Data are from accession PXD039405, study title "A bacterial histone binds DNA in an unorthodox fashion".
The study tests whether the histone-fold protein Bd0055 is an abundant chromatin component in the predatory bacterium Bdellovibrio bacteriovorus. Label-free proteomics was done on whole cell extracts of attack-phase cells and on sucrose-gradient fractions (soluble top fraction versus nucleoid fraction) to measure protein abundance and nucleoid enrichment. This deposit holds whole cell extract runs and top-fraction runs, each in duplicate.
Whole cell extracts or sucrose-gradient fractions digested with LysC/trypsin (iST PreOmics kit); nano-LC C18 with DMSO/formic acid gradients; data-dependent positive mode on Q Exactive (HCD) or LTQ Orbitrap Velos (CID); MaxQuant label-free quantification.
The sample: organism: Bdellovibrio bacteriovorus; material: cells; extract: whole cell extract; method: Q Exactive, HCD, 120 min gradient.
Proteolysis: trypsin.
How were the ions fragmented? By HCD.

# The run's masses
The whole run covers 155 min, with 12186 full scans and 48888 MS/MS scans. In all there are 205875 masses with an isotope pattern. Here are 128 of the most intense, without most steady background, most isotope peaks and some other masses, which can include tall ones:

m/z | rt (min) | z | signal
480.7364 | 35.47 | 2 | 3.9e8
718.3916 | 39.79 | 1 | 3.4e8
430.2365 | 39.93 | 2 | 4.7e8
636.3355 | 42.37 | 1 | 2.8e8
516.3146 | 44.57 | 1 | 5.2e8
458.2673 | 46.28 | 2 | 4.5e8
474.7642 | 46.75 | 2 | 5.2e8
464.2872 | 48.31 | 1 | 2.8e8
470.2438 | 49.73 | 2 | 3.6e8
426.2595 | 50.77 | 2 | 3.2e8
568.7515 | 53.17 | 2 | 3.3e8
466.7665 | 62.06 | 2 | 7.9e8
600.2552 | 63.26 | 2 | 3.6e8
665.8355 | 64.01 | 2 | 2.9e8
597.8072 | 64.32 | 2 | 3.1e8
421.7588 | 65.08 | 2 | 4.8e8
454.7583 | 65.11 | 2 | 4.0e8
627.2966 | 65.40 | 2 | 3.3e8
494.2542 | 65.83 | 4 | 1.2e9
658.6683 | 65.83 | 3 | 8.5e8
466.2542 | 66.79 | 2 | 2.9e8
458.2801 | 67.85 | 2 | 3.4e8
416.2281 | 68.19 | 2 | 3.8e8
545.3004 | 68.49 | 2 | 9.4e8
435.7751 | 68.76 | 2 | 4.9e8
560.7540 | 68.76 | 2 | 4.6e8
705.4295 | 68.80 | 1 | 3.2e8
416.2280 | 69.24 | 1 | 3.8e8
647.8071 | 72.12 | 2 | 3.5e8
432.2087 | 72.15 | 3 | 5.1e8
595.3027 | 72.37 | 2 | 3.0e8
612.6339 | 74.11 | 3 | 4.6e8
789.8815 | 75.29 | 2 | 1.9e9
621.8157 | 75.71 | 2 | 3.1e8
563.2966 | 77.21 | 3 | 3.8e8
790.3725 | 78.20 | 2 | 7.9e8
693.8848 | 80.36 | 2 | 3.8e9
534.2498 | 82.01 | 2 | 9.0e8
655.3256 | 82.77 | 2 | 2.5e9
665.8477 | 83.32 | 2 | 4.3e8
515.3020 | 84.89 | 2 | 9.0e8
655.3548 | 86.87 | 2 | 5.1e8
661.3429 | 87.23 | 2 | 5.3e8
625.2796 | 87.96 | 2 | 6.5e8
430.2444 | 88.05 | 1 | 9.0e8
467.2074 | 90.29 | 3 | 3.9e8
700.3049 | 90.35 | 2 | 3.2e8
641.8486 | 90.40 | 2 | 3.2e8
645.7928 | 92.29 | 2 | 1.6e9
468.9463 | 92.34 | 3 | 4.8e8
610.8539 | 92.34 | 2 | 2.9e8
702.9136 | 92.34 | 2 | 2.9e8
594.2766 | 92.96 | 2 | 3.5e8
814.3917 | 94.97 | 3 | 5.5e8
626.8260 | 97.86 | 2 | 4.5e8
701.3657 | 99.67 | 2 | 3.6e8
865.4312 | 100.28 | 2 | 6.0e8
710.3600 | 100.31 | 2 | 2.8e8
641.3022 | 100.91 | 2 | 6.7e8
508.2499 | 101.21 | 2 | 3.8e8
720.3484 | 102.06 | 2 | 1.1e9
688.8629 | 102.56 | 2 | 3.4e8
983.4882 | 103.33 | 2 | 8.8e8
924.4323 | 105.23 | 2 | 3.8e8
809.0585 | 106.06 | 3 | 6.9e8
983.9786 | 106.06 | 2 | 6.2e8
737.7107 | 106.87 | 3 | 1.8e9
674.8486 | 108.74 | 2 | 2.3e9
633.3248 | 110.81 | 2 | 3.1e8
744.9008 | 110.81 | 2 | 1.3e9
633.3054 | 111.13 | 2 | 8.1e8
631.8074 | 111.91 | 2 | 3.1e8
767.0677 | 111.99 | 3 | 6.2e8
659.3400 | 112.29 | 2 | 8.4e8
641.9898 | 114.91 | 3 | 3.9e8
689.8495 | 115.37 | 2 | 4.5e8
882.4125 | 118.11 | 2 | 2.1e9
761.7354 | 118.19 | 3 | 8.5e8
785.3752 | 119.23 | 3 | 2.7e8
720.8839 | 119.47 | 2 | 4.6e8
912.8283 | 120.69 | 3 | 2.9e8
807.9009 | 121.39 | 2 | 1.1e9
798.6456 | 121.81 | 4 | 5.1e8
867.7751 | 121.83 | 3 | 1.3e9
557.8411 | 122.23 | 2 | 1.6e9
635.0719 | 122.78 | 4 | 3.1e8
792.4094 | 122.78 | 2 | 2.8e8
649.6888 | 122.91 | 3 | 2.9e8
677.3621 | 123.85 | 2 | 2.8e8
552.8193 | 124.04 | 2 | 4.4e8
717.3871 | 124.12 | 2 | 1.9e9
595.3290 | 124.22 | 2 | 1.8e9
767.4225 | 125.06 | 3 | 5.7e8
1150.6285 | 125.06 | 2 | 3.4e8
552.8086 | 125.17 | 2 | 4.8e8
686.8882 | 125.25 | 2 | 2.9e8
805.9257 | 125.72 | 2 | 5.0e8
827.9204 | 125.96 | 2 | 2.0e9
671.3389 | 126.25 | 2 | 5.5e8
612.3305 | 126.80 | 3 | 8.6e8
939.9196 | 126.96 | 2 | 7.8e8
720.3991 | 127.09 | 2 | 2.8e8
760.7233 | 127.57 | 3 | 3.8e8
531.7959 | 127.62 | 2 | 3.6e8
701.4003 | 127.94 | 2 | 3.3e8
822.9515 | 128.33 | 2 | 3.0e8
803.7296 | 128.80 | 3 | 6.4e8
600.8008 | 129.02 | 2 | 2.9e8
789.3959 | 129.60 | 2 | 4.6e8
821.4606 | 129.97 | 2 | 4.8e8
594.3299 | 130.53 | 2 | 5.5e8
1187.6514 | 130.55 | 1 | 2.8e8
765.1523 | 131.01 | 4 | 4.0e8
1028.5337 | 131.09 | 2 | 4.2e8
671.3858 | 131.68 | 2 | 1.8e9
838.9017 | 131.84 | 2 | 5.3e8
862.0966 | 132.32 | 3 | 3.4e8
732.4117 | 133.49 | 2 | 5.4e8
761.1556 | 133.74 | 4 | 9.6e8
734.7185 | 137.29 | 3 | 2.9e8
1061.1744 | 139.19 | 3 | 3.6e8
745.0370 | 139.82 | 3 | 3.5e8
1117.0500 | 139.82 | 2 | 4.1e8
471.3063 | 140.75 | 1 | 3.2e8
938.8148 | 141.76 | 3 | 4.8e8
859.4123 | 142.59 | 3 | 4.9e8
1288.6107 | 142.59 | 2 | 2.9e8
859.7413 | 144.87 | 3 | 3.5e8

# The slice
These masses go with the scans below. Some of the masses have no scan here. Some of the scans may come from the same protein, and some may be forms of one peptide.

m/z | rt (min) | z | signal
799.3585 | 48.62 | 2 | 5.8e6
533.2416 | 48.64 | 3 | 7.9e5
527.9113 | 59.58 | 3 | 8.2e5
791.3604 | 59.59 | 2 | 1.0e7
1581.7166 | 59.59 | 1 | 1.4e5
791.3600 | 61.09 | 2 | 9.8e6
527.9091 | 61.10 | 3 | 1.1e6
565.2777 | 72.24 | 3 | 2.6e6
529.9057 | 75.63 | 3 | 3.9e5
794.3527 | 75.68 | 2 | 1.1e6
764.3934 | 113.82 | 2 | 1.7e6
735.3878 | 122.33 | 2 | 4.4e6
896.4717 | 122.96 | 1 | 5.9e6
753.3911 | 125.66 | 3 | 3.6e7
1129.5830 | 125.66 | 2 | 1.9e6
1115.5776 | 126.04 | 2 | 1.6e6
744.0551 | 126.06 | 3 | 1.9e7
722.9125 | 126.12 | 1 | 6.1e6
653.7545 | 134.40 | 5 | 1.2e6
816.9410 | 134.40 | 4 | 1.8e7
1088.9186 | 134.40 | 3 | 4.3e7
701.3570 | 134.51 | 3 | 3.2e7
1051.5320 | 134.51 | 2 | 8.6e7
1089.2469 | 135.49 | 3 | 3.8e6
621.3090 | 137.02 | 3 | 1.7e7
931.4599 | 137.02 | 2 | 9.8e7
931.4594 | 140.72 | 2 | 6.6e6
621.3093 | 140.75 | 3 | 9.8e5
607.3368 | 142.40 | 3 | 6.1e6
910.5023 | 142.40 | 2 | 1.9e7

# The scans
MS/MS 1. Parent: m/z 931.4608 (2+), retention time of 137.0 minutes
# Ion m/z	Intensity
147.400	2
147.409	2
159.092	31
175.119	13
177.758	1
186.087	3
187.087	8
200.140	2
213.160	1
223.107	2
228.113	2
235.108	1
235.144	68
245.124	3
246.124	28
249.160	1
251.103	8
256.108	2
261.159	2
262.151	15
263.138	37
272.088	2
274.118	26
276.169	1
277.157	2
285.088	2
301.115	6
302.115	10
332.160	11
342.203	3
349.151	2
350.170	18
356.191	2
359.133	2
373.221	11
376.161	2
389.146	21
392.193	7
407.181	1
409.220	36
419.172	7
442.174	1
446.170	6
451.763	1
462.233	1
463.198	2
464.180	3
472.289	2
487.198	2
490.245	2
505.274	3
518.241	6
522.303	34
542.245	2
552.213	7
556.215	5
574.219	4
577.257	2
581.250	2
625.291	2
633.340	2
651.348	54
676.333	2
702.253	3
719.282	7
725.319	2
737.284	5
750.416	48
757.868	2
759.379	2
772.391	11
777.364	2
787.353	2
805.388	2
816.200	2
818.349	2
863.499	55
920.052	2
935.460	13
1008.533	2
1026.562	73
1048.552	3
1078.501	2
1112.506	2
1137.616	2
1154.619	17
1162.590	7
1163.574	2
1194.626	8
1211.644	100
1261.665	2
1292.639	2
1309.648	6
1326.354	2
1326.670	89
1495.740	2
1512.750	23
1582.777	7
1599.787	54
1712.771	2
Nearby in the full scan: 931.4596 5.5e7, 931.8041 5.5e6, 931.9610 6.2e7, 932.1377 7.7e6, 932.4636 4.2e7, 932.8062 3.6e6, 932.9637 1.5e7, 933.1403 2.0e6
Peak assignments:
* 175.12 = y1
* 262.15 = y2
* 409.22 = y3
* 522.30 = y4
* 651.35 = y5
* 750.42 = y6
* 863.50 = y7
* 1026.56 = y8
* 1154.62 = y9
* 1211.64 = y10
* 1326.67 = y11
* 1512.75 = y12
* 1599.79 = y13
* 263.14 = b2
* 350.17 = b3
* 1112.51 = b9
* 392.19 = y3-17
* 505.27 = y4-17
* 633.34 = y5-18
* 1194.63 = y10-17
* 1309.65 = y11-17
* 332.16 = b3-18
* 518.24 = b4-18
* 818.35 = b7-18
* 235.14 = a2
* 186.09 = internal-GQ
* 213.16 = internal-LV
* 223.11 = internal-YS-28
* 235.11 = internal-FS
* 246.12 = internal-SW-28
* 249.16 = internal-YL-28
* 251.10 = internal-YS
* 256.11 = internal-SW-18
* 261.16 = internal-IF
* 274.12 = internal-SW
* 277.16 = internal-YL
* 301.12 = internal-DGQ
* 302.12 = internal-WD
* 342.20 = internal-LVE
* 349.15 = internal-GQY
* 359.13 = internal-WDG
* 389.15 = internal-SWD
* 446.17 = internal-SWDG
* 462.23 = internal-GQYL
* 464.18 = internal-DGQY
* 487.20 = internal-WDGQ
* 552.21 = internal-YSWD
* 159.09 = Imm-W
Call: VYSWDGQYLVEIFSR, firm
Source protein: FliG protein (fliG, Q6MPH8)

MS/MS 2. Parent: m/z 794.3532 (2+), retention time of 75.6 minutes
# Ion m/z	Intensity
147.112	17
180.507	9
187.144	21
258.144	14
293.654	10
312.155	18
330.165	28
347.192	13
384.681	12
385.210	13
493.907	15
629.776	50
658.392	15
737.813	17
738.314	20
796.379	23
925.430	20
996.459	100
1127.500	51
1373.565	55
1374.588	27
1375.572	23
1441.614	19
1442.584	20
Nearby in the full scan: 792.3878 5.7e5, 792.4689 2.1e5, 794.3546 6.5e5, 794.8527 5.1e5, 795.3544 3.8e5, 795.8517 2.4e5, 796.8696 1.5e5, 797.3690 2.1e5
Peak assignments:
* 147.11 = y1
* 796.38 = y8
* 925.43 = y9
* 996.46 = y10
* 1127.50 = y11
* 629.78 = y12^2
* 1373.57 = y13
* 737.81 = y14^2
* 330.17 = b3
* 312.16 = b3-18
* 187.14 = a2
* 738.31 = y14^2 13C
Call: ITDMMAESAPTAAEK with a sodium ion in place of a proton (+21.982 Da); the site is not settled, good
Source protein: FliG protein (fliG, Q6MPH8)

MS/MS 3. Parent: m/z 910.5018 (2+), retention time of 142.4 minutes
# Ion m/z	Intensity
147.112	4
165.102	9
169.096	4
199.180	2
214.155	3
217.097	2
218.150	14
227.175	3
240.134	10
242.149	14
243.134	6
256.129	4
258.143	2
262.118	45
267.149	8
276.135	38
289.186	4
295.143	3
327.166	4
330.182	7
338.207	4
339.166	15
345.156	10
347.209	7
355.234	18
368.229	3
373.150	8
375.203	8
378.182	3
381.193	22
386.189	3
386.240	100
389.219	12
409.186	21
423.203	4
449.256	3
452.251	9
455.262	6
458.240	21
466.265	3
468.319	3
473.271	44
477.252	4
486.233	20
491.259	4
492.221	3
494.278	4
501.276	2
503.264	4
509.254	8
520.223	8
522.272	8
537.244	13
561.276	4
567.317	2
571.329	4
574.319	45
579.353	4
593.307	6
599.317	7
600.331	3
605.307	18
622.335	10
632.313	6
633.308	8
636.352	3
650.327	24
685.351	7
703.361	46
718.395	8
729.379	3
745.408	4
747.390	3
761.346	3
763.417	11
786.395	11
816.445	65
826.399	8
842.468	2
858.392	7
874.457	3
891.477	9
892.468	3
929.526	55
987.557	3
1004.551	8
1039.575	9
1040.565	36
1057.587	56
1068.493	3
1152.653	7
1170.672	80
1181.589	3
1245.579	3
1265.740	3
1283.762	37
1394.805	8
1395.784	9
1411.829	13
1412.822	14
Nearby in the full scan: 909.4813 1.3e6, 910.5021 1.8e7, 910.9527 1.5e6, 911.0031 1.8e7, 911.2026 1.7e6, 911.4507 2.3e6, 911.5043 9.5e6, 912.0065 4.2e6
Peak assignments:
* 147.11 = y1
* 218.15 = y2
* 289.19 = y3
* 386.24 = y4
* 473.27 = y5
* 574.32 = y6
* 703.36 = y7
* 816.45 = y8
* 929.53 = y9
* 1057.59 = y10
* 1170.67 = y11
* 1283.76 = y12
* 262.12 = b3
* 409.19 = b4
* 537.24 = b5
* 650.33 = b6
* 763.42 = b7
* 891.48 = b8
* 1004.55 = b9
* 368.23 = y4-18
* 455.26 = y5-18
* 685.35 = y7-18
* 1039.58 = y10-18
* 1040.57 = y10-17
* 1152.65 = y11-18
* 1265.74 = y12-18
* 520.22 = b5-17
* 632.31 = b6-18
* 633.31 = b6-17
* 745.41 = b7-18
* 381.19 = a4
* 509.25 = a5
* 622.34 = a6
* 169.10 = internal-PA
* 199.18 = internal-LL-28
* 214.16 = internal-QL-28
* 227.18 = internal-LL
* 240.13 = internal-PAA
* 242.15 = internal-QL
* 243.13 = internal-LE
* 256.13 = internal-SPA
* 267.15 = internal-FF-28
* 276.14 = internal-FQ
* 295.14 = internal-FF
* 327.17 = internal-SPAA
* 355.23 = internal-QLL
* 389.22 = internal-FQL
* 423.20 = internal-FFQ
* 468.32 = internal-LLQL
Call: GGFFQLLQLLETSPAAK, firm
Source protein: FliG protein (fliG, Q6MPH8)

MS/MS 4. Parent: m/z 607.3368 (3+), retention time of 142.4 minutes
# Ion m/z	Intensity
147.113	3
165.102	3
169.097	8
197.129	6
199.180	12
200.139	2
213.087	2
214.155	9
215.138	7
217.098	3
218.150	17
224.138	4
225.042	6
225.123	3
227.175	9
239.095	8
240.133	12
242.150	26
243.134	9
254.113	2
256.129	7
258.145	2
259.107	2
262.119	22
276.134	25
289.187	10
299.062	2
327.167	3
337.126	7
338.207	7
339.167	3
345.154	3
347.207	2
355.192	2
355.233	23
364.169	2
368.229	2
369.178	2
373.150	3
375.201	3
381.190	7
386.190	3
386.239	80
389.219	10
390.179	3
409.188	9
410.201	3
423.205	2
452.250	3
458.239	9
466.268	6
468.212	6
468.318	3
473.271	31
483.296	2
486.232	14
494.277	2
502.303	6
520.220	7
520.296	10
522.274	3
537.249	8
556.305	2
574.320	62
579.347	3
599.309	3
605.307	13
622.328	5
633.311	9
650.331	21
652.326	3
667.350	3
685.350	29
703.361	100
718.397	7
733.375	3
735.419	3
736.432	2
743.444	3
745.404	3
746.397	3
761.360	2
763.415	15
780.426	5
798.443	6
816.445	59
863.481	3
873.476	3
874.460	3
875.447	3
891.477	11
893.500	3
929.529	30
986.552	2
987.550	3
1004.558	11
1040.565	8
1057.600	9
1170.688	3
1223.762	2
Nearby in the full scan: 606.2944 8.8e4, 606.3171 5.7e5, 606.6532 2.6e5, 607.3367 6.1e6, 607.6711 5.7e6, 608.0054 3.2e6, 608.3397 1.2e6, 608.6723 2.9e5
Same neutral mass as scan 3, at another charge and at about the same time. Shared peaks include scan 3's y3, y4, y5, y6, y7, y8, y9 and y10.
Peak assignments:
* 147.11 = y1
* 218.15 = y2
* 289.19 = y3
* 386.24 = y4
* 473.27 = y5
* 574.32 = y6
* 703.36 = y7
* 816.45 = y8
* 929.53 = y9
* 1057.60 = y10
* 262.12 = b3
* 409.19 = b4
* 537.25 = b5
* 650.33 = b6
* 763.42 = b7
* 891.48 = b8
* 1004.56 = b9
* 200.14 = y2-18
* 368.23 = y4-18
* 556.31 = y6-18
* 685.35 = y7-18
* 798.44 = y8-18
* 1040.57 = y10-17
* 520.30 = y10-18^2
* 520.22 = b5-17
* 633.31 = b6-17
* 745.40 = b7-18
* 986.55 = b9-18
* 381.19 = a4
* 735.42 = a7
* 863.48 = a8
* 169.10 = internal-PA
* 199.18 = internal-LL-28
* 214.16 = internal-QL-28
* 215.14 = internal-LE-28
* 225.12 = internal-LE-18
* 227.18 = internal-LL
* 240.13 = internal-PAA
* 242.15 = internal-QL
* 243.13 = internal-LE
* 256.13 = internal-SPA
* 276.13 = internal-FQ
* 327.17 = internal-SPAA
* 355.23 = internal-QLL
* 389.22 = internal-FQL
* 423.21 = internal-FFQ
* 468.32 = internal-LLQL
* 483.30 = internal-QLLQ
* 502.30 = internal-FQLL
Call: GGFFQLLQLLETSPAAK, firm
Source protein: FliG protein (fliG, Q6MPH8)

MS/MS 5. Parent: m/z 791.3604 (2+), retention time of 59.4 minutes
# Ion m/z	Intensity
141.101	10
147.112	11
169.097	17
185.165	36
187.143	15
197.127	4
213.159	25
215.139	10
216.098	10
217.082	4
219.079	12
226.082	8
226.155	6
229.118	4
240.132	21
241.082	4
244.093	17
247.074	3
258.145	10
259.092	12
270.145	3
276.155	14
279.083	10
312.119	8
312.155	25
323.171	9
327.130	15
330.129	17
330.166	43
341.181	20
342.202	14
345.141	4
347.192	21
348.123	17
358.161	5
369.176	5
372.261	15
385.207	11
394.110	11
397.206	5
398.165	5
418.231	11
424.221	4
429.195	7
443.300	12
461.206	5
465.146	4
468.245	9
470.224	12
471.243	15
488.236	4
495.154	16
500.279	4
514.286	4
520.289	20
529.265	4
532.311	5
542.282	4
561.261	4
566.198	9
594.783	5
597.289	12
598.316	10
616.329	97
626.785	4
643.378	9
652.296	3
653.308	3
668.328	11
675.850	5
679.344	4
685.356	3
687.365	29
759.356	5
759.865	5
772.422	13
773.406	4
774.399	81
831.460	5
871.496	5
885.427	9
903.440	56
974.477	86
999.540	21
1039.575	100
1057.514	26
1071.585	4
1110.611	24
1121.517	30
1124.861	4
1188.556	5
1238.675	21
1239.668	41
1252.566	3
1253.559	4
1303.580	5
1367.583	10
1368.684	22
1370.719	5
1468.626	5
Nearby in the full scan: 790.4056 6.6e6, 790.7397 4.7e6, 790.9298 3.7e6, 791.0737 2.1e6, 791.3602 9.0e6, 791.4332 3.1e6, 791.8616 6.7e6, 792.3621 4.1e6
Relative to scan 2, the neutral mass is about 5.99 Da lighter. Shared peaks include that scan's b3 and y1. Shifted by that mass, divided by the ion's charge: scan 2's y11 to 1121.52, y12^2 to 626.79, y13 to 1367.58.
Peak assignments:
* 147.11 = y1
* 276.16 = y2
* 347.19 = y3
* 418.23 = y4
* 616.33 = y6
* 687.37 = y7
* 774.40 = y8
* 903.44 = y9
* 974.48 = y10
* 1121.52 = y11
* 561.26 = y11^2
* 1252.57 = y12
* 626.79 = y12^2
* 1367.58 = y13
* 1468.63 = y14
* 215.14 = b2
* 330.17 = b3
* 461.21 = b4
* 258.15 = y2-18
* 598.32 = y6-18
* 885.43 = y9-18
* 1057.51 = y11-64
* 1188.56 = y12-64
* 594.78 = y12-64^2
* 1303.58 = y13-64
* 197.13 = b2-18
* 312.16 = b3-18
* 187.14 = a2
* 759.36 = precursor-64^2
* 141.10 = internal-AP-28
* 169.10 = internal-AP
* 217.08 = internal-TD
* 219.08 = internal-M(ox)A
* 247.07 = internal-DM
* 270.15 = internal-APT
* 279.08 = internal-MM(ox)
* 341.18 = internal-APTA
* 348.12 = internal-TDM
* 394.11 = internal-DMM(ox)
* 465.15 = internal-DMM(ox)A
* 470.22 = internal-PTAAE
* 495.15 = internal-TDMM(ox)
* 759.87 = precursor-64^2 13C
* 1253.56 = y12 13C
Call: ITDMM(ox)AESAPTAAEK, firm
Source protein: FliG protein (fliG, Q6MPH8)

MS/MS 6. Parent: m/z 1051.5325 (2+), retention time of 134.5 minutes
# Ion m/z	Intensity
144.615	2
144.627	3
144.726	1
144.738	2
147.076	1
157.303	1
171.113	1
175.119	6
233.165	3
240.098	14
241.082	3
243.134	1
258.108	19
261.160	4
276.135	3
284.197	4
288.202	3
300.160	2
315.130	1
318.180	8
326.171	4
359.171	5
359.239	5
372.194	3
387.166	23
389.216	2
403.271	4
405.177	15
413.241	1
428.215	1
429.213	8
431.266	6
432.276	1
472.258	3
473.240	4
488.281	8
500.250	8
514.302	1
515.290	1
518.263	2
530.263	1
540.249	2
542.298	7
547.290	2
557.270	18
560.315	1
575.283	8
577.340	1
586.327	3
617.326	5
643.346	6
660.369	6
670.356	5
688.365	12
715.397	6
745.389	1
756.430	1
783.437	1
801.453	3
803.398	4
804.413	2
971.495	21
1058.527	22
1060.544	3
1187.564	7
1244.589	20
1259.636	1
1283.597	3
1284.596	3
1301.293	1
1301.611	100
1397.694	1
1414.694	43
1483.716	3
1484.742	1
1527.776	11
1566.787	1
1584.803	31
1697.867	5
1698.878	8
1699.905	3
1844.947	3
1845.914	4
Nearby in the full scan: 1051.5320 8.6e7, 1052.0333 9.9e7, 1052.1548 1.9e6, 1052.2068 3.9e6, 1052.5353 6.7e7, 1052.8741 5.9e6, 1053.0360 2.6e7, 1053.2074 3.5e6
Peak assignments:
* 175.12 = y1
* 288.20 = y2
* 359.24 = y3
* 488.28 = y4
* 617.33 = y5
* 803.40 = y6
* 971.50 = y8
* 1058.53 = y9
* 1187.56 = y10
* 1244.59 = y11
* 1301.61 = y12
* 1414.69 = y13
* 1527.78 = y14
* 1584.80 = y15
* 1697.87 = y16
* 1844.95 = y17
* 258.11 = b2
* 405.18 = b3
* 518.26 = b4
* 575.28 = b5
* 688.37 = b6
* 801.45 = b7
* 1283.60 = y12-18
* 1284.60 = y12-17
* 1566.79 = y15-18
* 240.10 = b2-18
* 241.08 = b2-17
* 387.17 = b3-18
* 500.25 = b4-18
* 557.27 = b5-18
* 670.36 = b6-18
* 783.44 = b7-18
* 547.29 = a5
* 660.37 = a6
* 171.11 = internal-LG
* 233.17 = internal-FL-28
* 261.16 = internal-FL
* 276.14 = internal-QF
* 284.20 = internal-LGL
* 318.18 = internal-FLG
* 389.22 = internal-QFL
* 431.27 = internal-FLGL
* 1698.88 = y16 13C
Call: EQFLGLIGGESPAWEEALR, firm
Source protein: FliG protein (fliG, Q6MPH8)

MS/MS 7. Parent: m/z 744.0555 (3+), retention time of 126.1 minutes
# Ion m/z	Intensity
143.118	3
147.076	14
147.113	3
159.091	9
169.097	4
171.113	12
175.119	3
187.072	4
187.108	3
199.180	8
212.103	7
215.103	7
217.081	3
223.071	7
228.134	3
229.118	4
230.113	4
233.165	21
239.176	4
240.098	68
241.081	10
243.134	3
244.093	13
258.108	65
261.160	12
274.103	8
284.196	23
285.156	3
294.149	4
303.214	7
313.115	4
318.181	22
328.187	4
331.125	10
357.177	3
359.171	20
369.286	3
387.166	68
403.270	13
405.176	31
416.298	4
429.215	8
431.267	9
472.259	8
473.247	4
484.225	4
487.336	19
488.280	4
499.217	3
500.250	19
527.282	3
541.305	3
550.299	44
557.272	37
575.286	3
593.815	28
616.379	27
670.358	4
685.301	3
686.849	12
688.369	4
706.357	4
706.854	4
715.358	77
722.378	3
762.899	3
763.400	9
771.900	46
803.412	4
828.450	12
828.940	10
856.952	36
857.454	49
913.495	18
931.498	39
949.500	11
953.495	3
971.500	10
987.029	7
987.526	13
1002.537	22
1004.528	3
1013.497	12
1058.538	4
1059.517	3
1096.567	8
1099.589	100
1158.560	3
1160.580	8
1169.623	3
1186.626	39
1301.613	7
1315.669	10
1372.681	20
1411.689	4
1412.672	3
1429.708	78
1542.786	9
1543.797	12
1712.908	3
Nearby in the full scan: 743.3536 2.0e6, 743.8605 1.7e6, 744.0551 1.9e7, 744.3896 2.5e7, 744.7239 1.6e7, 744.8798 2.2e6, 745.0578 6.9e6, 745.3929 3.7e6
Against scan 6, this peptide measures about 128.09 Da heavier. Recurring here: that scan's b2, b3, b5 and b6. Moved by the same mass: scan 6's y1 to 303.21 (y2 here), y2 to 416.30 (y3 here), y3 to 487.34 (y4 here), y4 to 616.38 (y5 here), y6 to 931.50 (y7 here).
Peak assignments:
* 147.11 = y1
* 303.21 = y2
* 416.30 = y3
* 487.34 = y4
* 616.38 = y5
* 931.50 = y7
* 1002.54 = y8
* 1099.59 = y9
* 550.30 = y9^2
* 1186.63 = y10
* 593.82 = y10^2
* 1315.67 = y11
* 1372.68 = y12
* 686.85 = y12^2
* 1429.71 = y13
* 715.36 = y13^2
* 1542.79 = y14
* 771.90 = y14^2
* 828.45 = y15^2
* 1712.91 = y16
* 856.95 = y16^2
* 913.50 = y17^2
* 987.03 = y18^2
* 258.11 = b2
* 405.18 = b3
* 575.29 = b5
* 688.37 = b6
* 1411.69 = y13-18
* 1412.67 = y13-17
* 706.36 = y13-18^2
* 706.85 = y13-17^2
* 762.90 = y14-18^2
* 240.10 = b2-18
* 241.08 = b2-17
* 387.17 = b3-18
* 500.25 = b4-18
* 557.27 = b5-18
* 670.36 = b6-18
* 230.11 = a2
* 143.12 = internal-LG-28
* 169.10 = internal-PA
* 171.11 = internal-LG
* 187.07 = internal-GE
* 217.08 = internal-ES
* 228.13 = internal-IGG
* 233.17 = internal-FL-28
* 244.09 = internal-GGE
* 261.16 = internal-FL
* 274.10 = internal-GES
* 284.20 = internal-LGL
* 318.18 = internal-FLG
* 331.13 = internal-GGES
* 357.18 = internal-IGGE
* 431.27 = internal-FLGL
* 159.09 = Imm-W
* 857.45 = y16^2 13C
* 987.53 = y18^2 13C
* 1543.80 = y14 13C
Call: EQFLGLIGGESPAWEEALRK, firm
Source protein: FliG protein (fliG, Q6MPH8)

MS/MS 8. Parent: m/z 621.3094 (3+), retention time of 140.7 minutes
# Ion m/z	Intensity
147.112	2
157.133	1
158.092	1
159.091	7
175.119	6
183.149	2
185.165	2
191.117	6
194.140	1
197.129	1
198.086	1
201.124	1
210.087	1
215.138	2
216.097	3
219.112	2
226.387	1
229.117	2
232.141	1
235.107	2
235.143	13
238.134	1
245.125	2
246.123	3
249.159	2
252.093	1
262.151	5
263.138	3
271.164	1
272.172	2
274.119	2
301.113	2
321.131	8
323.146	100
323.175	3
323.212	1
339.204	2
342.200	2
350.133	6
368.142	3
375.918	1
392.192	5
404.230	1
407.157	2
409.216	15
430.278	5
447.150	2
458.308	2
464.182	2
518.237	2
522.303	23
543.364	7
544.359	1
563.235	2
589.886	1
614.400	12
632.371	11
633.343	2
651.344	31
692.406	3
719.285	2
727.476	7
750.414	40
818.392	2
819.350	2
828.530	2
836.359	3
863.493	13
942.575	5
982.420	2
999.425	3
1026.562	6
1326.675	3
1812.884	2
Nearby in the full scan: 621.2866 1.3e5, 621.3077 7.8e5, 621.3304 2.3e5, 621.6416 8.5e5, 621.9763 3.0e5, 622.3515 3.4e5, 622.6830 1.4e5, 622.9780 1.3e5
Same neutral mass as scan 1, in a different charge state, but 4 min later. The peaks in common include that scan's y2, y3, y4, y5, y6, y7, y8 and y11.
Peak assignments:
* 175.12 = y1
* 262.15 = y2
* 409.22 = y3
* 522.30 = y4
* 651.34 = y5
* 750.41 = y6
* 863.49 = y7
* 1026.56 = y8
* 1326.68 = y11
* 263.14 = b2
* 836.36 = b7
* 999.43 = b8
* 158.09 = y1-17
* 392.19 = y3-17
* 633.34 = y5-18
* 245.13 = b2-18
* 518.24 = b4-18
* 235.14 = a2
* 201.12 = internal-VE-28
* 229.12 = internal-VE
* 235.11 = internal-FS
* 246.12 = internal-SW-28
* 274.12 = internal-SW
* 301.11 = internal-DGQ
* 342.20 = internal-LVE
* 159.09 = Imm-W
Call: VYSWDGQYLVEIFSR, firm
Source protein: FliG protein (fliG, Q6MPH8)

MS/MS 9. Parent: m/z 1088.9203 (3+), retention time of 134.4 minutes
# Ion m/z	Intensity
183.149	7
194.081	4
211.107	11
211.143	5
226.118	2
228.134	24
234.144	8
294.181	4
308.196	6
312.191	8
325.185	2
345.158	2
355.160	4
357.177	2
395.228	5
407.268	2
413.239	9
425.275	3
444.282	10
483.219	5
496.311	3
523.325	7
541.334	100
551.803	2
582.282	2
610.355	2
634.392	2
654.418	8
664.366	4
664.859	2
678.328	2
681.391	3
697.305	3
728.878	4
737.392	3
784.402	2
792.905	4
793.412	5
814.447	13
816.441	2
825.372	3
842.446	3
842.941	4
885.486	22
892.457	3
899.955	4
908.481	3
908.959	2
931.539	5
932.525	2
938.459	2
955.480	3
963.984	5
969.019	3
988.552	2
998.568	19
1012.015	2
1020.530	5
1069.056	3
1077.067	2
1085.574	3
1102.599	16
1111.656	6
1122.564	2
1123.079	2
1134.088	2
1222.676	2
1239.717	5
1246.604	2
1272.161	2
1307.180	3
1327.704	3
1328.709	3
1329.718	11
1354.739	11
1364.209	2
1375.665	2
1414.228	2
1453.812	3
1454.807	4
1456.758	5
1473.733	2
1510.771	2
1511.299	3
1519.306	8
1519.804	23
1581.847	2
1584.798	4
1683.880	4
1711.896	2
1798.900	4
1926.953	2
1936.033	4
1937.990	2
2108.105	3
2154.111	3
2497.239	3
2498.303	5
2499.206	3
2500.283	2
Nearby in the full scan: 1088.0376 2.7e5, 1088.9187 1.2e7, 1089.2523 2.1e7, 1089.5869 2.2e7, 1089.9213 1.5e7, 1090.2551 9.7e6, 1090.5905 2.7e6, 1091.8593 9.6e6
Peak assignments:
* 234.14 = y2
* 444.28 = y4
* 541.33 = y5
* 654.42 = y6
* 814.45 = y7
* 885.49 = y8
* 998.57 = y9
* 1111.66 = y10
* 1239.72 = y11
* 1354.74 = y12
* 1453.81 = y13
* 1581.85 = y14
* 1936.03 = y17
* 1122.56 = y20^2
* 1307.18 = y24^2
* 1414.23 = y26^2
* 1519.31 = y28^2
* 228.13 = b2
* 325.19 = b3
* 1329.72 = b13
* 1683.88 = b16
* 842.45 = b16^2
* 2154.11 = b20
* 1134.09 = b21^2
* 523.33 = y5-18
* 1222.68 = y11-17
* 1510.77 = y28-17^2
* 211.11 = b2-17
* 634.39 = b6-18
* 183.15 = internal-PL-28
* 211.14 = internal-PL
* 226.12 = internal-QP
* 294.18 = internal-PLT-18
* 308.20 = internal-LPP
* 312.19 = internal-PLT
* 345.16 = internal-LAC(cam)
* 355.16 = internal-PQE
* 357.18 = internal-EQV
* 395.23 = internal-PPIS
* 425.28 = internal-PLTL
* 483.22 = internal-PQEQ
* 496.31 = internal-PLTLA
* 610.36 = internal-PLTLAN
* 842.94 = b16^2 13C
* 1454.81 = y13 13C
* 1519.80 = y28^2 13C
Call: VQPLTLANALHGNPQEQVDQLLAC(cam)LPPISK, firm
Source protein: FliG protein (fliG, Q6MPH8)

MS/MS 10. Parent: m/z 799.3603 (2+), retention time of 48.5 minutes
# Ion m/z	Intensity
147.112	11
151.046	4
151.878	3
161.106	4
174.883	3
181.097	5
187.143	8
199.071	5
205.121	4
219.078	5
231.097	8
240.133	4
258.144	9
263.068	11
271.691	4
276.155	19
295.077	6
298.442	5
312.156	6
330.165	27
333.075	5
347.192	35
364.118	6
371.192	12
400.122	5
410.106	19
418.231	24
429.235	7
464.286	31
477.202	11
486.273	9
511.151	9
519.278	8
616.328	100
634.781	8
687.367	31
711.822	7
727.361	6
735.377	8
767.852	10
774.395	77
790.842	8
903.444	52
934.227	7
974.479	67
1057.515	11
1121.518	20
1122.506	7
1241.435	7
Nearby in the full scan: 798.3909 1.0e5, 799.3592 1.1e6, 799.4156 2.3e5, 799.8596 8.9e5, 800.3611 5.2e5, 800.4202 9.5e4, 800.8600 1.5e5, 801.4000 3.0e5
Relative to scan 5, the neutral mass is about 16.00 Da heavier. Shared peaks include scan 5's y3, y4, y6, y7, y8, y9, y10 and y11. Moved by the same mass, divided by the ion's charge: that scan's b4 to 477.20, y12^2 to 634.78.
Peak assignments:
* 147.11 = y1
* 276.16 = y2
* 347.19 = y3
* 418.23 = y4
* 519.28 = y5
* 616.33 = y6
* 687.37 = y7
* 774.40 = y8
* 903.44 = y9
* 974.48 = y10
* 1121.52 = y11
* 634.78 = y12^2
* 330.17 = b3
* 477.20 = b4
* 258.14 = y2-18
* 1057.52 = y11-64
* 312.16 = b3-18
* 187.14 = a2
* 790.84 = precursor-17^2
* 219.08 = internal-M(ox)A
* 263.07 = internal-DM(ox)
* 295.08 = internal-M(ox)M(ox)
* 364.12 = internal-TDM(ox)
* 410.11 = internal-DM(ox)M(ox)
* 511.15 = internal-TDM(ox)M(ox)
Call: ITDM(ox)M(ox)AESAPTAAEK, firm
Source protein: FliG protein (fliG, Q6MPH8)

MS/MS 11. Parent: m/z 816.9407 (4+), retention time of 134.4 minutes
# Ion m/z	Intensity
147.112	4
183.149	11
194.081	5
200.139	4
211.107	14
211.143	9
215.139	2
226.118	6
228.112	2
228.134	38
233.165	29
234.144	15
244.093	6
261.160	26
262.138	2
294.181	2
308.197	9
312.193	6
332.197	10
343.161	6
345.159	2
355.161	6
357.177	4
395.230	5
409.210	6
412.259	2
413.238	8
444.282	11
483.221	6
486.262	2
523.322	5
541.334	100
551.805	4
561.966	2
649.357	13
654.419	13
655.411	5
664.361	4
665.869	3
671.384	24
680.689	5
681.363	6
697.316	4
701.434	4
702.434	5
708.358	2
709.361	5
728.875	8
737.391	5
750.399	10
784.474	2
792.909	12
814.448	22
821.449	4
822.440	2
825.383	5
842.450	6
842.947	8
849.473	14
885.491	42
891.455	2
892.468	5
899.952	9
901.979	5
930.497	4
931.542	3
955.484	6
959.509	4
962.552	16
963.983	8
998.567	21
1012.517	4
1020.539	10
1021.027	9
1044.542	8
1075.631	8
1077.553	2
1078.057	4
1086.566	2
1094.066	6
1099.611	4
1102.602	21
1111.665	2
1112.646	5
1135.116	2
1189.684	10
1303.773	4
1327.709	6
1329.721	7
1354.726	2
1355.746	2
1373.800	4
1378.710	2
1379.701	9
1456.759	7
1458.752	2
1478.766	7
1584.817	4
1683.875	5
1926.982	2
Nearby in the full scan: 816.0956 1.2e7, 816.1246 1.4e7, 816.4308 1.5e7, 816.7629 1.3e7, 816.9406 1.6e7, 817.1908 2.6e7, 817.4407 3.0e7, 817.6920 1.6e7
Same neutral mass as scan 9, in a different charge state and at about the same time. The peaks in common include scan 9's y4, y5, y6, y7, y8, y9, y10 and y12.
Peak assignments:
* 147.11 = y1
* 234.14 = y2
* 444.28 = y4
* 541.33 = y5
* 654.42 = y6
* 814.45 = y7
* 885.49 = y8
* 998.57 = y9
* 1111.67 = y10
* 1354.73 = y12
* 228.13 = b2
* 1329.72 = b13
* 1683.88 = b16
* 842.45 = b16^2
* 1077.55 = b20^2
* 523.32 = y5-18
* 959.51 = y17-18^2
* 211.11 = b2-17
* 200.14 = a2
* 294.18 = internal-PLT-18
* 308.20 = internal-LPP
* 312.19 = internal-PLT
* 343.16 = internal-QVD
* 345.16 = internal-LAC(cam)
* 355.16 = internal-PQE
* 357.18 = internal-EQV
* 395.23 = internal-PPIS
* 483.22 = internal-PQEQ
* 697.32 = internal-PQEQVD
* 842.95 = b16^2 13C
* 1078.06 = b20^2 13C
Call: VQPLTLANALHGNPQEQVDQLLAC(cam)LPPISK, good
Source protein: FliG protein (fliG, Q6MPH8)

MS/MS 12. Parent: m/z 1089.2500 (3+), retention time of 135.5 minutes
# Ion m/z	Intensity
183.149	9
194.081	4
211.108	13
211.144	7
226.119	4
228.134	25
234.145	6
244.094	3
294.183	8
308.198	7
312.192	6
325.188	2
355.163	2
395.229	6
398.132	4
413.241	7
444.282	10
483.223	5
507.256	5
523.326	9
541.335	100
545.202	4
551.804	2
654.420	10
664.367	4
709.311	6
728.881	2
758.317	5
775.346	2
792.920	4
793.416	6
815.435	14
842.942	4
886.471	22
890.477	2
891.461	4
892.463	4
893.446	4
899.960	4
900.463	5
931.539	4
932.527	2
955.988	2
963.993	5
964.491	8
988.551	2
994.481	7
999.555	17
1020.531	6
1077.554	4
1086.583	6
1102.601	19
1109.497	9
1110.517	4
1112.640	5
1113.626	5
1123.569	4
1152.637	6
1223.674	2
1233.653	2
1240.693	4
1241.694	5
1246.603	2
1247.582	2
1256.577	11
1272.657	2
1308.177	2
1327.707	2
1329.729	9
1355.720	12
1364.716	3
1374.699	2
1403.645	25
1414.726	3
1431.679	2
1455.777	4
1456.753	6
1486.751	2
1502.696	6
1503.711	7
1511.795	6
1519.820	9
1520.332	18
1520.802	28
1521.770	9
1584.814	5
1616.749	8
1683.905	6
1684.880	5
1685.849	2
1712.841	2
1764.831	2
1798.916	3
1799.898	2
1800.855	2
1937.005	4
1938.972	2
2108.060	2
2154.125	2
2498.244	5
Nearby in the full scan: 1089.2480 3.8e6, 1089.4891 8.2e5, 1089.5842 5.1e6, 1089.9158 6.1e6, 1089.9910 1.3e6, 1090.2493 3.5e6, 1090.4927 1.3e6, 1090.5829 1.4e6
Peak assignments: nothing assigned
Call: no peptide assigned

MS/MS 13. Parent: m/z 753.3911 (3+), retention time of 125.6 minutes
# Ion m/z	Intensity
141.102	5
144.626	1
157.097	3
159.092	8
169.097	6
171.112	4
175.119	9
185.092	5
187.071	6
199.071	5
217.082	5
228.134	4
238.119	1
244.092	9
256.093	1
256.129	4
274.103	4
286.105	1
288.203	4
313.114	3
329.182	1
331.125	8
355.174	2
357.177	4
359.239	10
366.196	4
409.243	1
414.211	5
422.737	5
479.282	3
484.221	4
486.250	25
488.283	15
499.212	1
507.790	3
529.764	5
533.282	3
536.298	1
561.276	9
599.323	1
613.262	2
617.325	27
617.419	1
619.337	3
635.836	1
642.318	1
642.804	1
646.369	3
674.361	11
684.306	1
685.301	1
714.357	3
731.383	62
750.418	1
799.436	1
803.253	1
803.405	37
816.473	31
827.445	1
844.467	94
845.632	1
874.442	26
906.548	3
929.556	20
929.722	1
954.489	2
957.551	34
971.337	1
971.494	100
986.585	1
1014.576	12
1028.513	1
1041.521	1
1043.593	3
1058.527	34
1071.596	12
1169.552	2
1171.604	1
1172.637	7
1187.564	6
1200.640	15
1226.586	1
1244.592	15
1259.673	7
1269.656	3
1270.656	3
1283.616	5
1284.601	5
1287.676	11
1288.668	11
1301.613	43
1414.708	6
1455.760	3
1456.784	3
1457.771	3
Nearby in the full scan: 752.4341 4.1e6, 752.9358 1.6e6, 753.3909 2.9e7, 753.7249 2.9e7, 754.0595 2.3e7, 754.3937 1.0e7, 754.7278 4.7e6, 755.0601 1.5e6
Compared with scan 6, the neutral mass is about 156.10 Da heavier. Recurring here: scan 6's y5, y6, y8, y9, y10, y11, y12 and y13. Moved by the same mass: that scan's b2 to 414.21 (b3 here), b3 to 561.28 (b4 here), b4 to 674.36 (b5 here), b5 to 731.38 (b6 here), b6 to 844.47 (b7 here).
Peak assignments:
* 175.12 = y1
* 288.20 = y2
* 359.24 = y3
* 488.28 = y4
* 617.33 = y5
* 803.41 = y6
* 874.44 = y7
* 971.49 = y8
* 486.25 = y8^2
* 1058.53 = y9
* 529.76 = y9^2
* 1187.56 = y10
* 1244.59 = y11
* 1301.61 = y12
* 1414.71 = y13
* 414.21 = b3
* 561.28 = b4
* 674.36 = b5
* 731.38 = b6
* 366.20 = b6^2
* 844.47 = b7
* 422.74 = b7^2
* 957.55 = b8
* 479.28 = b8^2
* 1014.58 = b9
* 507.79 = b9^2
* 1071.60 = b10
* 536.30 = b10^2
* 1200.64 = b11
* 1287.68 = b12
* 1455.76 = b14
* 1169.55 = y10-18
* 1226.59 = y11-18
* 714.36 = b6-17
* 827.45 = b7-17
* 1269.66 = b12-18
* 533.28 = a4
* 646.37 = a5
* 816.47 = a7
* 929.56 = a8
* 986.59 = a9
* 1043.59 = a10
* 1172.64 = a11
* 1259.67 = a12
* 141.10 = internal-PA-28
* 157.10 = internal-SP-28
* 169.10 = internal-PA
* 171.11 = internal-LG
* 185.09 = internal-SP
* 187.07 = internal-GE
* 199.07 = internal-ES-18
* 217.08 = internal-ES
* 228.13 = internal-IGG
* 238.12 = internal-SPA-18
* 244.09 = internal-GGE
* 256.09 = internal-GES-18
* 256.13 = internal-SPA
* 274.10 = internal-GES
* 331.13 = internal-GGES
* 355.17 = internal-PAW
* 357.18 = internal-IGGE
* 484.22 = internal-PAWE
* 613.26 = internal-PAWEE
* 159.09 = Imm-W
* 1270.66 = b12-18 13C
* 1288.67 = b12 13C
Call: REQFLGLIGGESPAWEEALR, firm
Source protein: FliG protein (fliG, Q6MPH8)

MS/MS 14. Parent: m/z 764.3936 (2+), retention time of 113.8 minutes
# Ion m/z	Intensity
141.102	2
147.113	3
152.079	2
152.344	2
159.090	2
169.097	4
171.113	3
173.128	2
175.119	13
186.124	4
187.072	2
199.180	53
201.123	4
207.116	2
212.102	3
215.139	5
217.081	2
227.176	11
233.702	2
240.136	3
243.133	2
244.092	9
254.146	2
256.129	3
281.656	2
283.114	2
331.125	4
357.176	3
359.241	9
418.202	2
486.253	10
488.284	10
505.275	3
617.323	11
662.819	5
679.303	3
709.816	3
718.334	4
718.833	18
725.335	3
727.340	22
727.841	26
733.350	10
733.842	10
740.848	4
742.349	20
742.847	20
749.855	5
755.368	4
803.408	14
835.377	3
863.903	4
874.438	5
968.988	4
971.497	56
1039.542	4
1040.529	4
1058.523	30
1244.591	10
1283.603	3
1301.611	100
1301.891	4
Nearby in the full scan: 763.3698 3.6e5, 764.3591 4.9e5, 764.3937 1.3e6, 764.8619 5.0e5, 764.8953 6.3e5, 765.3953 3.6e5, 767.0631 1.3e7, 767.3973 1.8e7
Against scan 6, the neutral mass is about 574.28 Da lighter. Recurring here: scan 6's y3, y4, y5, y6, y8, y9, y11 and y12. Shifted by that mass: scan 6's b7 to 227.18 (b2 here).
Peak assignments:
* 175.12 = y1
* 359.24 = y3
* 488.28 = y4
* 617.32 = y5
* 803.41 = y6
* 874.44 = y7
* 971.50 = y8
* 486.25 = y8^2
* 1058.52 = y9
* 1244.59 = y11
* 1301.61 = y12
* 227.18 = b2
* 1040.53 = y9-18
* 1283.60 = y12-18
* 199.18 = a2
* 141.10 = internal-PA-28
* 169.10 = internal-PA
* 171.11 = internal-IG
* 187.07 = internal-GE
* 217.08 = internal-ES
* 244.09 = internal-GGE
* 256.13 = internal-SPA
* 331.13 = internal-GGES
* 357.18 = internal-IGGE
* 159.09 = Imm-W
Call: LIGGESPAWEEALR, firm
Source protein: FliG protein (fliG, Q6MPH8)

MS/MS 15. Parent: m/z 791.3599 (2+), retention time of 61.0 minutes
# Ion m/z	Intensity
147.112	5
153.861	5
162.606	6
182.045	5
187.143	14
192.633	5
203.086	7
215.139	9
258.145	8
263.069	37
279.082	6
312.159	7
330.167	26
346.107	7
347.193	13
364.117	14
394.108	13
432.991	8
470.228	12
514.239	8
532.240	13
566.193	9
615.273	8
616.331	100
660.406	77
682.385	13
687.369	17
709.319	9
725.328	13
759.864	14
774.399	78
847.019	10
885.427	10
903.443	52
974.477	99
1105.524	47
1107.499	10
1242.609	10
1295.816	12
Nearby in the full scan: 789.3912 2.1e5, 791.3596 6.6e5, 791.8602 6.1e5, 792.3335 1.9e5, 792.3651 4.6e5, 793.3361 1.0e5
The same precursor as scan 5, but 2 min later. A modification may sit on another residue here, which would move the fragments between the two sites. Recurring here: scan 5's b3, y1, y3, y6, y7, y8, y9 and y10.
Peak assignments:
* 147.11 = y1
* 347.19 = y3
* 616.33 = y6
* 687.37 = y7
* 774.40 = y8
* 903.44 = y9
* 974.48 = y10
* 1105.52 = y11
* 215.14 = b2
* 330.17 = b3
* 258.15 = y2-18
* 885.43 = y9-18
* 312.16 = b3-18
* 187.14 = a2
* 203.09 = internal-MA
* 263.07 = internal-DM(ox)
* 279.08 = internal-M(ox)M
* 346.11 = internal-TDM(ox)-18
* 364.12 = internal-TDM(ox)
* 394.11 = internal-DM(ox)M
* 470.23 = internal-PTAAE
Call: ITDM(ox)MAESAPTAAEK, good
Source protein: FliG protein (fliG, Q6MPH8)

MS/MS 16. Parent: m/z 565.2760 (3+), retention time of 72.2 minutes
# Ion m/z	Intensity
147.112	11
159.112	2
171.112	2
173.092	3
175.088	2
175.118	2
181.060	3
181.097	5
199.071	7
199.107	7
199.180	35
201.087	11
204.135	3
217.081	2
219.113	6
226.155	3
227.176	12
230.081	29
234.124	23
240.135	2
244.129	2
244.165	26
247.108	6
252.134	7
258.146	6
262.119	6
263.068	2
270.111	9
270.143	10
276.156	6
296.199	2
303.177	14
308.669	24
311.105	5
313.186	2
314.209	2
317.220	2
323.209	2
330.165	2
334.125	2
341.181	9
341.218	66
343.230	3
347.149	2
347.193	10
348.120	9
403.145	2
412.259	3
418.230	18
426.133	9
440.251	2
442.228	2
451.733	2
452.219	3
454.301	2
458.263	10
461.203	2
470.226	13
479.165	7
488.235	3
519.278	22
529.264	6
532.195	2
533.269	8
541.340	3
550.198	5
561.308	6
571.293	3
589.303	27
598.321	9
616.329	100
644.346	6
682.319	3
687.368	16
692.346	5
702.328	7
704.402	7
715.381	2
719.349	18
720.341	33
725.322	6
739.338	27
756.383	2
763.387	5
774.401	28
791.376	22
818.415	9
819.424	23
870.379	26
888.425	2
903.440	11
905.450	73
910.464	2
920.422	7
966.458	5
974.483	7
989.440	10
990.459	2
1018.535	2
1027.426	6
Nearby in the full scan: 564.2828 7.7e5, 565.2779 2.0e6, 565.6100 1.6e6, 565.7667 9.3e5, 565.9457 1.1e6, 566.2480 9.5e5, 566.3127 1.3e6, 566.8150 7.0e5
Against scan 10, the neutral mass is about 96.10 Da heavier. Shared peaks include scan 10's y3, y4, y5, y6, y7, y8, y9 and y10.
Peak assignments:
* 147.11 = y1
* 276.16 = y2
* 347.19 = y3
* 418.23 = y4
* 519.28 = y5
* 616.33 = y6
* 308.67 = y6^2
* 687.37 = y7
* 774.40 = y8
* 903.44 = y9
* 452.22 = y9^2
* 974.48 = y10
* 343.23 = b3
* 458.26 = b4
* 589.30 = b5
* 720.34 = b6
* 791.38 = b7
* 920.42 = b8
* 258.15 = y2-18
* 330.17 = y3-17
* 598.32 = y6-18
* 756.38 = y8-18
* 440.25 = b4-18
* 571.29 = b5-18
* 702.33 = b6-18
* 989.44 = b9-18
* 561.31 = a5
* 692.35 = a6
* 763.39 = a7
* 244.13 = internal-TAA
* 252.13 = internal-APT-18
* 270.14 = internal-APT
* 334.13 = internal-MMA
* 341.18 = internal-APTA
* 348.12 = internal-TDM
* 470.23 = internal-PTAAE
* 479.17 = internal-TDMM
Call: KITDMMAESAPTAAEK, firm
Source protein: FliG protein (fliG, Q6MPH8)
Probable co-eluting peptide: YM(ox)DYSLPPK (2+, m/z 565.27): y2 244.17, b2 311.11, y3 341.22, b3 426.13, y4 454.30, y6 704.40, y7 819.42, y8 966.46

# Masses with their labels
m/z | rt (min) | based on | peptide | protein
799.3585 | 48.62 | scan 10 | ITDM(ox)M(ox)AESAPTAAEK | fliG
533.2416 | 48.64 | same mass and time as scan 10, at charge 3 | ITDM(ox)M(ox)AESAPTAAEK | fliG
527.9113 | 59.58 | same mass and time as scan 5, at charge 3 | ITDMM(ox)AESAPTAAEK | fliG
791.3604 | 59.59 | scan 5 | ITDMM(ox)AESAPTAAEK | fliG
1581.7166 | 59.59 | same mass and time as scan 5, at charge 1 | ITDMM(ox)AESAPTAAEK | fliG
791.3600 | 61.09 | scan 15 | ITDM(ox)MAESAPTAAEK | fliG
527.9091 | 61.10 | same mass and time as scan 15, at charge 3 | ITDM(ox)MAESAPTAAEK | fliG
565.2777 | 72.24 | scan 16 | KITDMMAESAPTAAEK | fliG
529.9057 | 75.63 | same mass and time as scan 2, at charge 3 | ITDMMAESAPTAAEK + a sodium ion in place of a proton (+21.982 Da) (site open) | fliG
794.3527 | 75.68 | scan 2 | ITDMMAESAPTAAEK with a sodium ion in place of a proton (+21.982 Da); the site is not settled | fliG
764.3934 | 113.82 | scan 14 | LIGGESPAWEEALR | fliG
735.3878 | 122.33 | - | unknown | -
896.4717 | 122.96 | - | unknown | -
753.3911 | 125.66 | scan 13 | REQFLGLIGGESPAWEEALR | fliG
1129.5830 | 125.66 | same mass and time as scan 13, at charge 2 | REQFLGLIGGESPAWEEALR | fliG
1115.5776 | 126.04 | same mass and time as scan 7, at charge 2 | EQFLGLIGGESPAWEEALRK | fliG
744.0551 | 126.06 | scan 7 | EQFLGLIGGESPAWEEALRK | fliG
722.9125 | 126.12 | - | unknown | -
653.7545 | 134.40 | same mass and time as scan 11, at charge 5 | VQPLTLANALHGNPQEQVDQLLAC(cam)LPPISK | fliG
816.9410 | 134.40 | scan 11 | VQPLTLANALHGNPQEQVDQLLAC(cam)LPPISK | fliG
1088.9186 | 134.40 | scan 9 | VQPLTLANALHGNPQEQVDQLLAC(cam)LPPISK | fliG
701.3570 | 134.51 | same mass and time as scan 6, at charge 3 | EQFLGLIGGESPAWEEALR | fliG
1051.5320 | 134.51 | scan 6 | EQFLGLIGGESPAWEEALR | fliG
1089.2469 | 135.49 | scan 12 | unknown | -
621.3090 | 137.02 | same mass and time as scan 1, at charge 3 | VYSWDGQYLVEIFSR | fliG
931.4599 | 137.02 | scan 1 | VYSWDGQYLVEIFSR | fliG
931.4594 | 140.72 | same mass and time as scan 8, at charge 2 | VYSWDGQYLVEIFSR | fliG
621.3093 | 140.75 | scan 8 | VYSWDGQYLVEIFSR | fliG
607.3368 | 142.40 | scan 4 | GGFFQLLQLLETSPAAK | fliG
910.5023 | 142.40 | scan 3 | GGFFQLLQLLETSPAAK | fliG

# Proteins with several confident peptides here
- Scans 1, 2, 3, 4, 5, 6, 7, 8, 9, 10, 11, 13, 14, 15 and 16: 9 peptides of FliG protein (fliG, Q6MPH8). These scans cover residues 76-113, 121-165 and 167-182 of its 292 residues.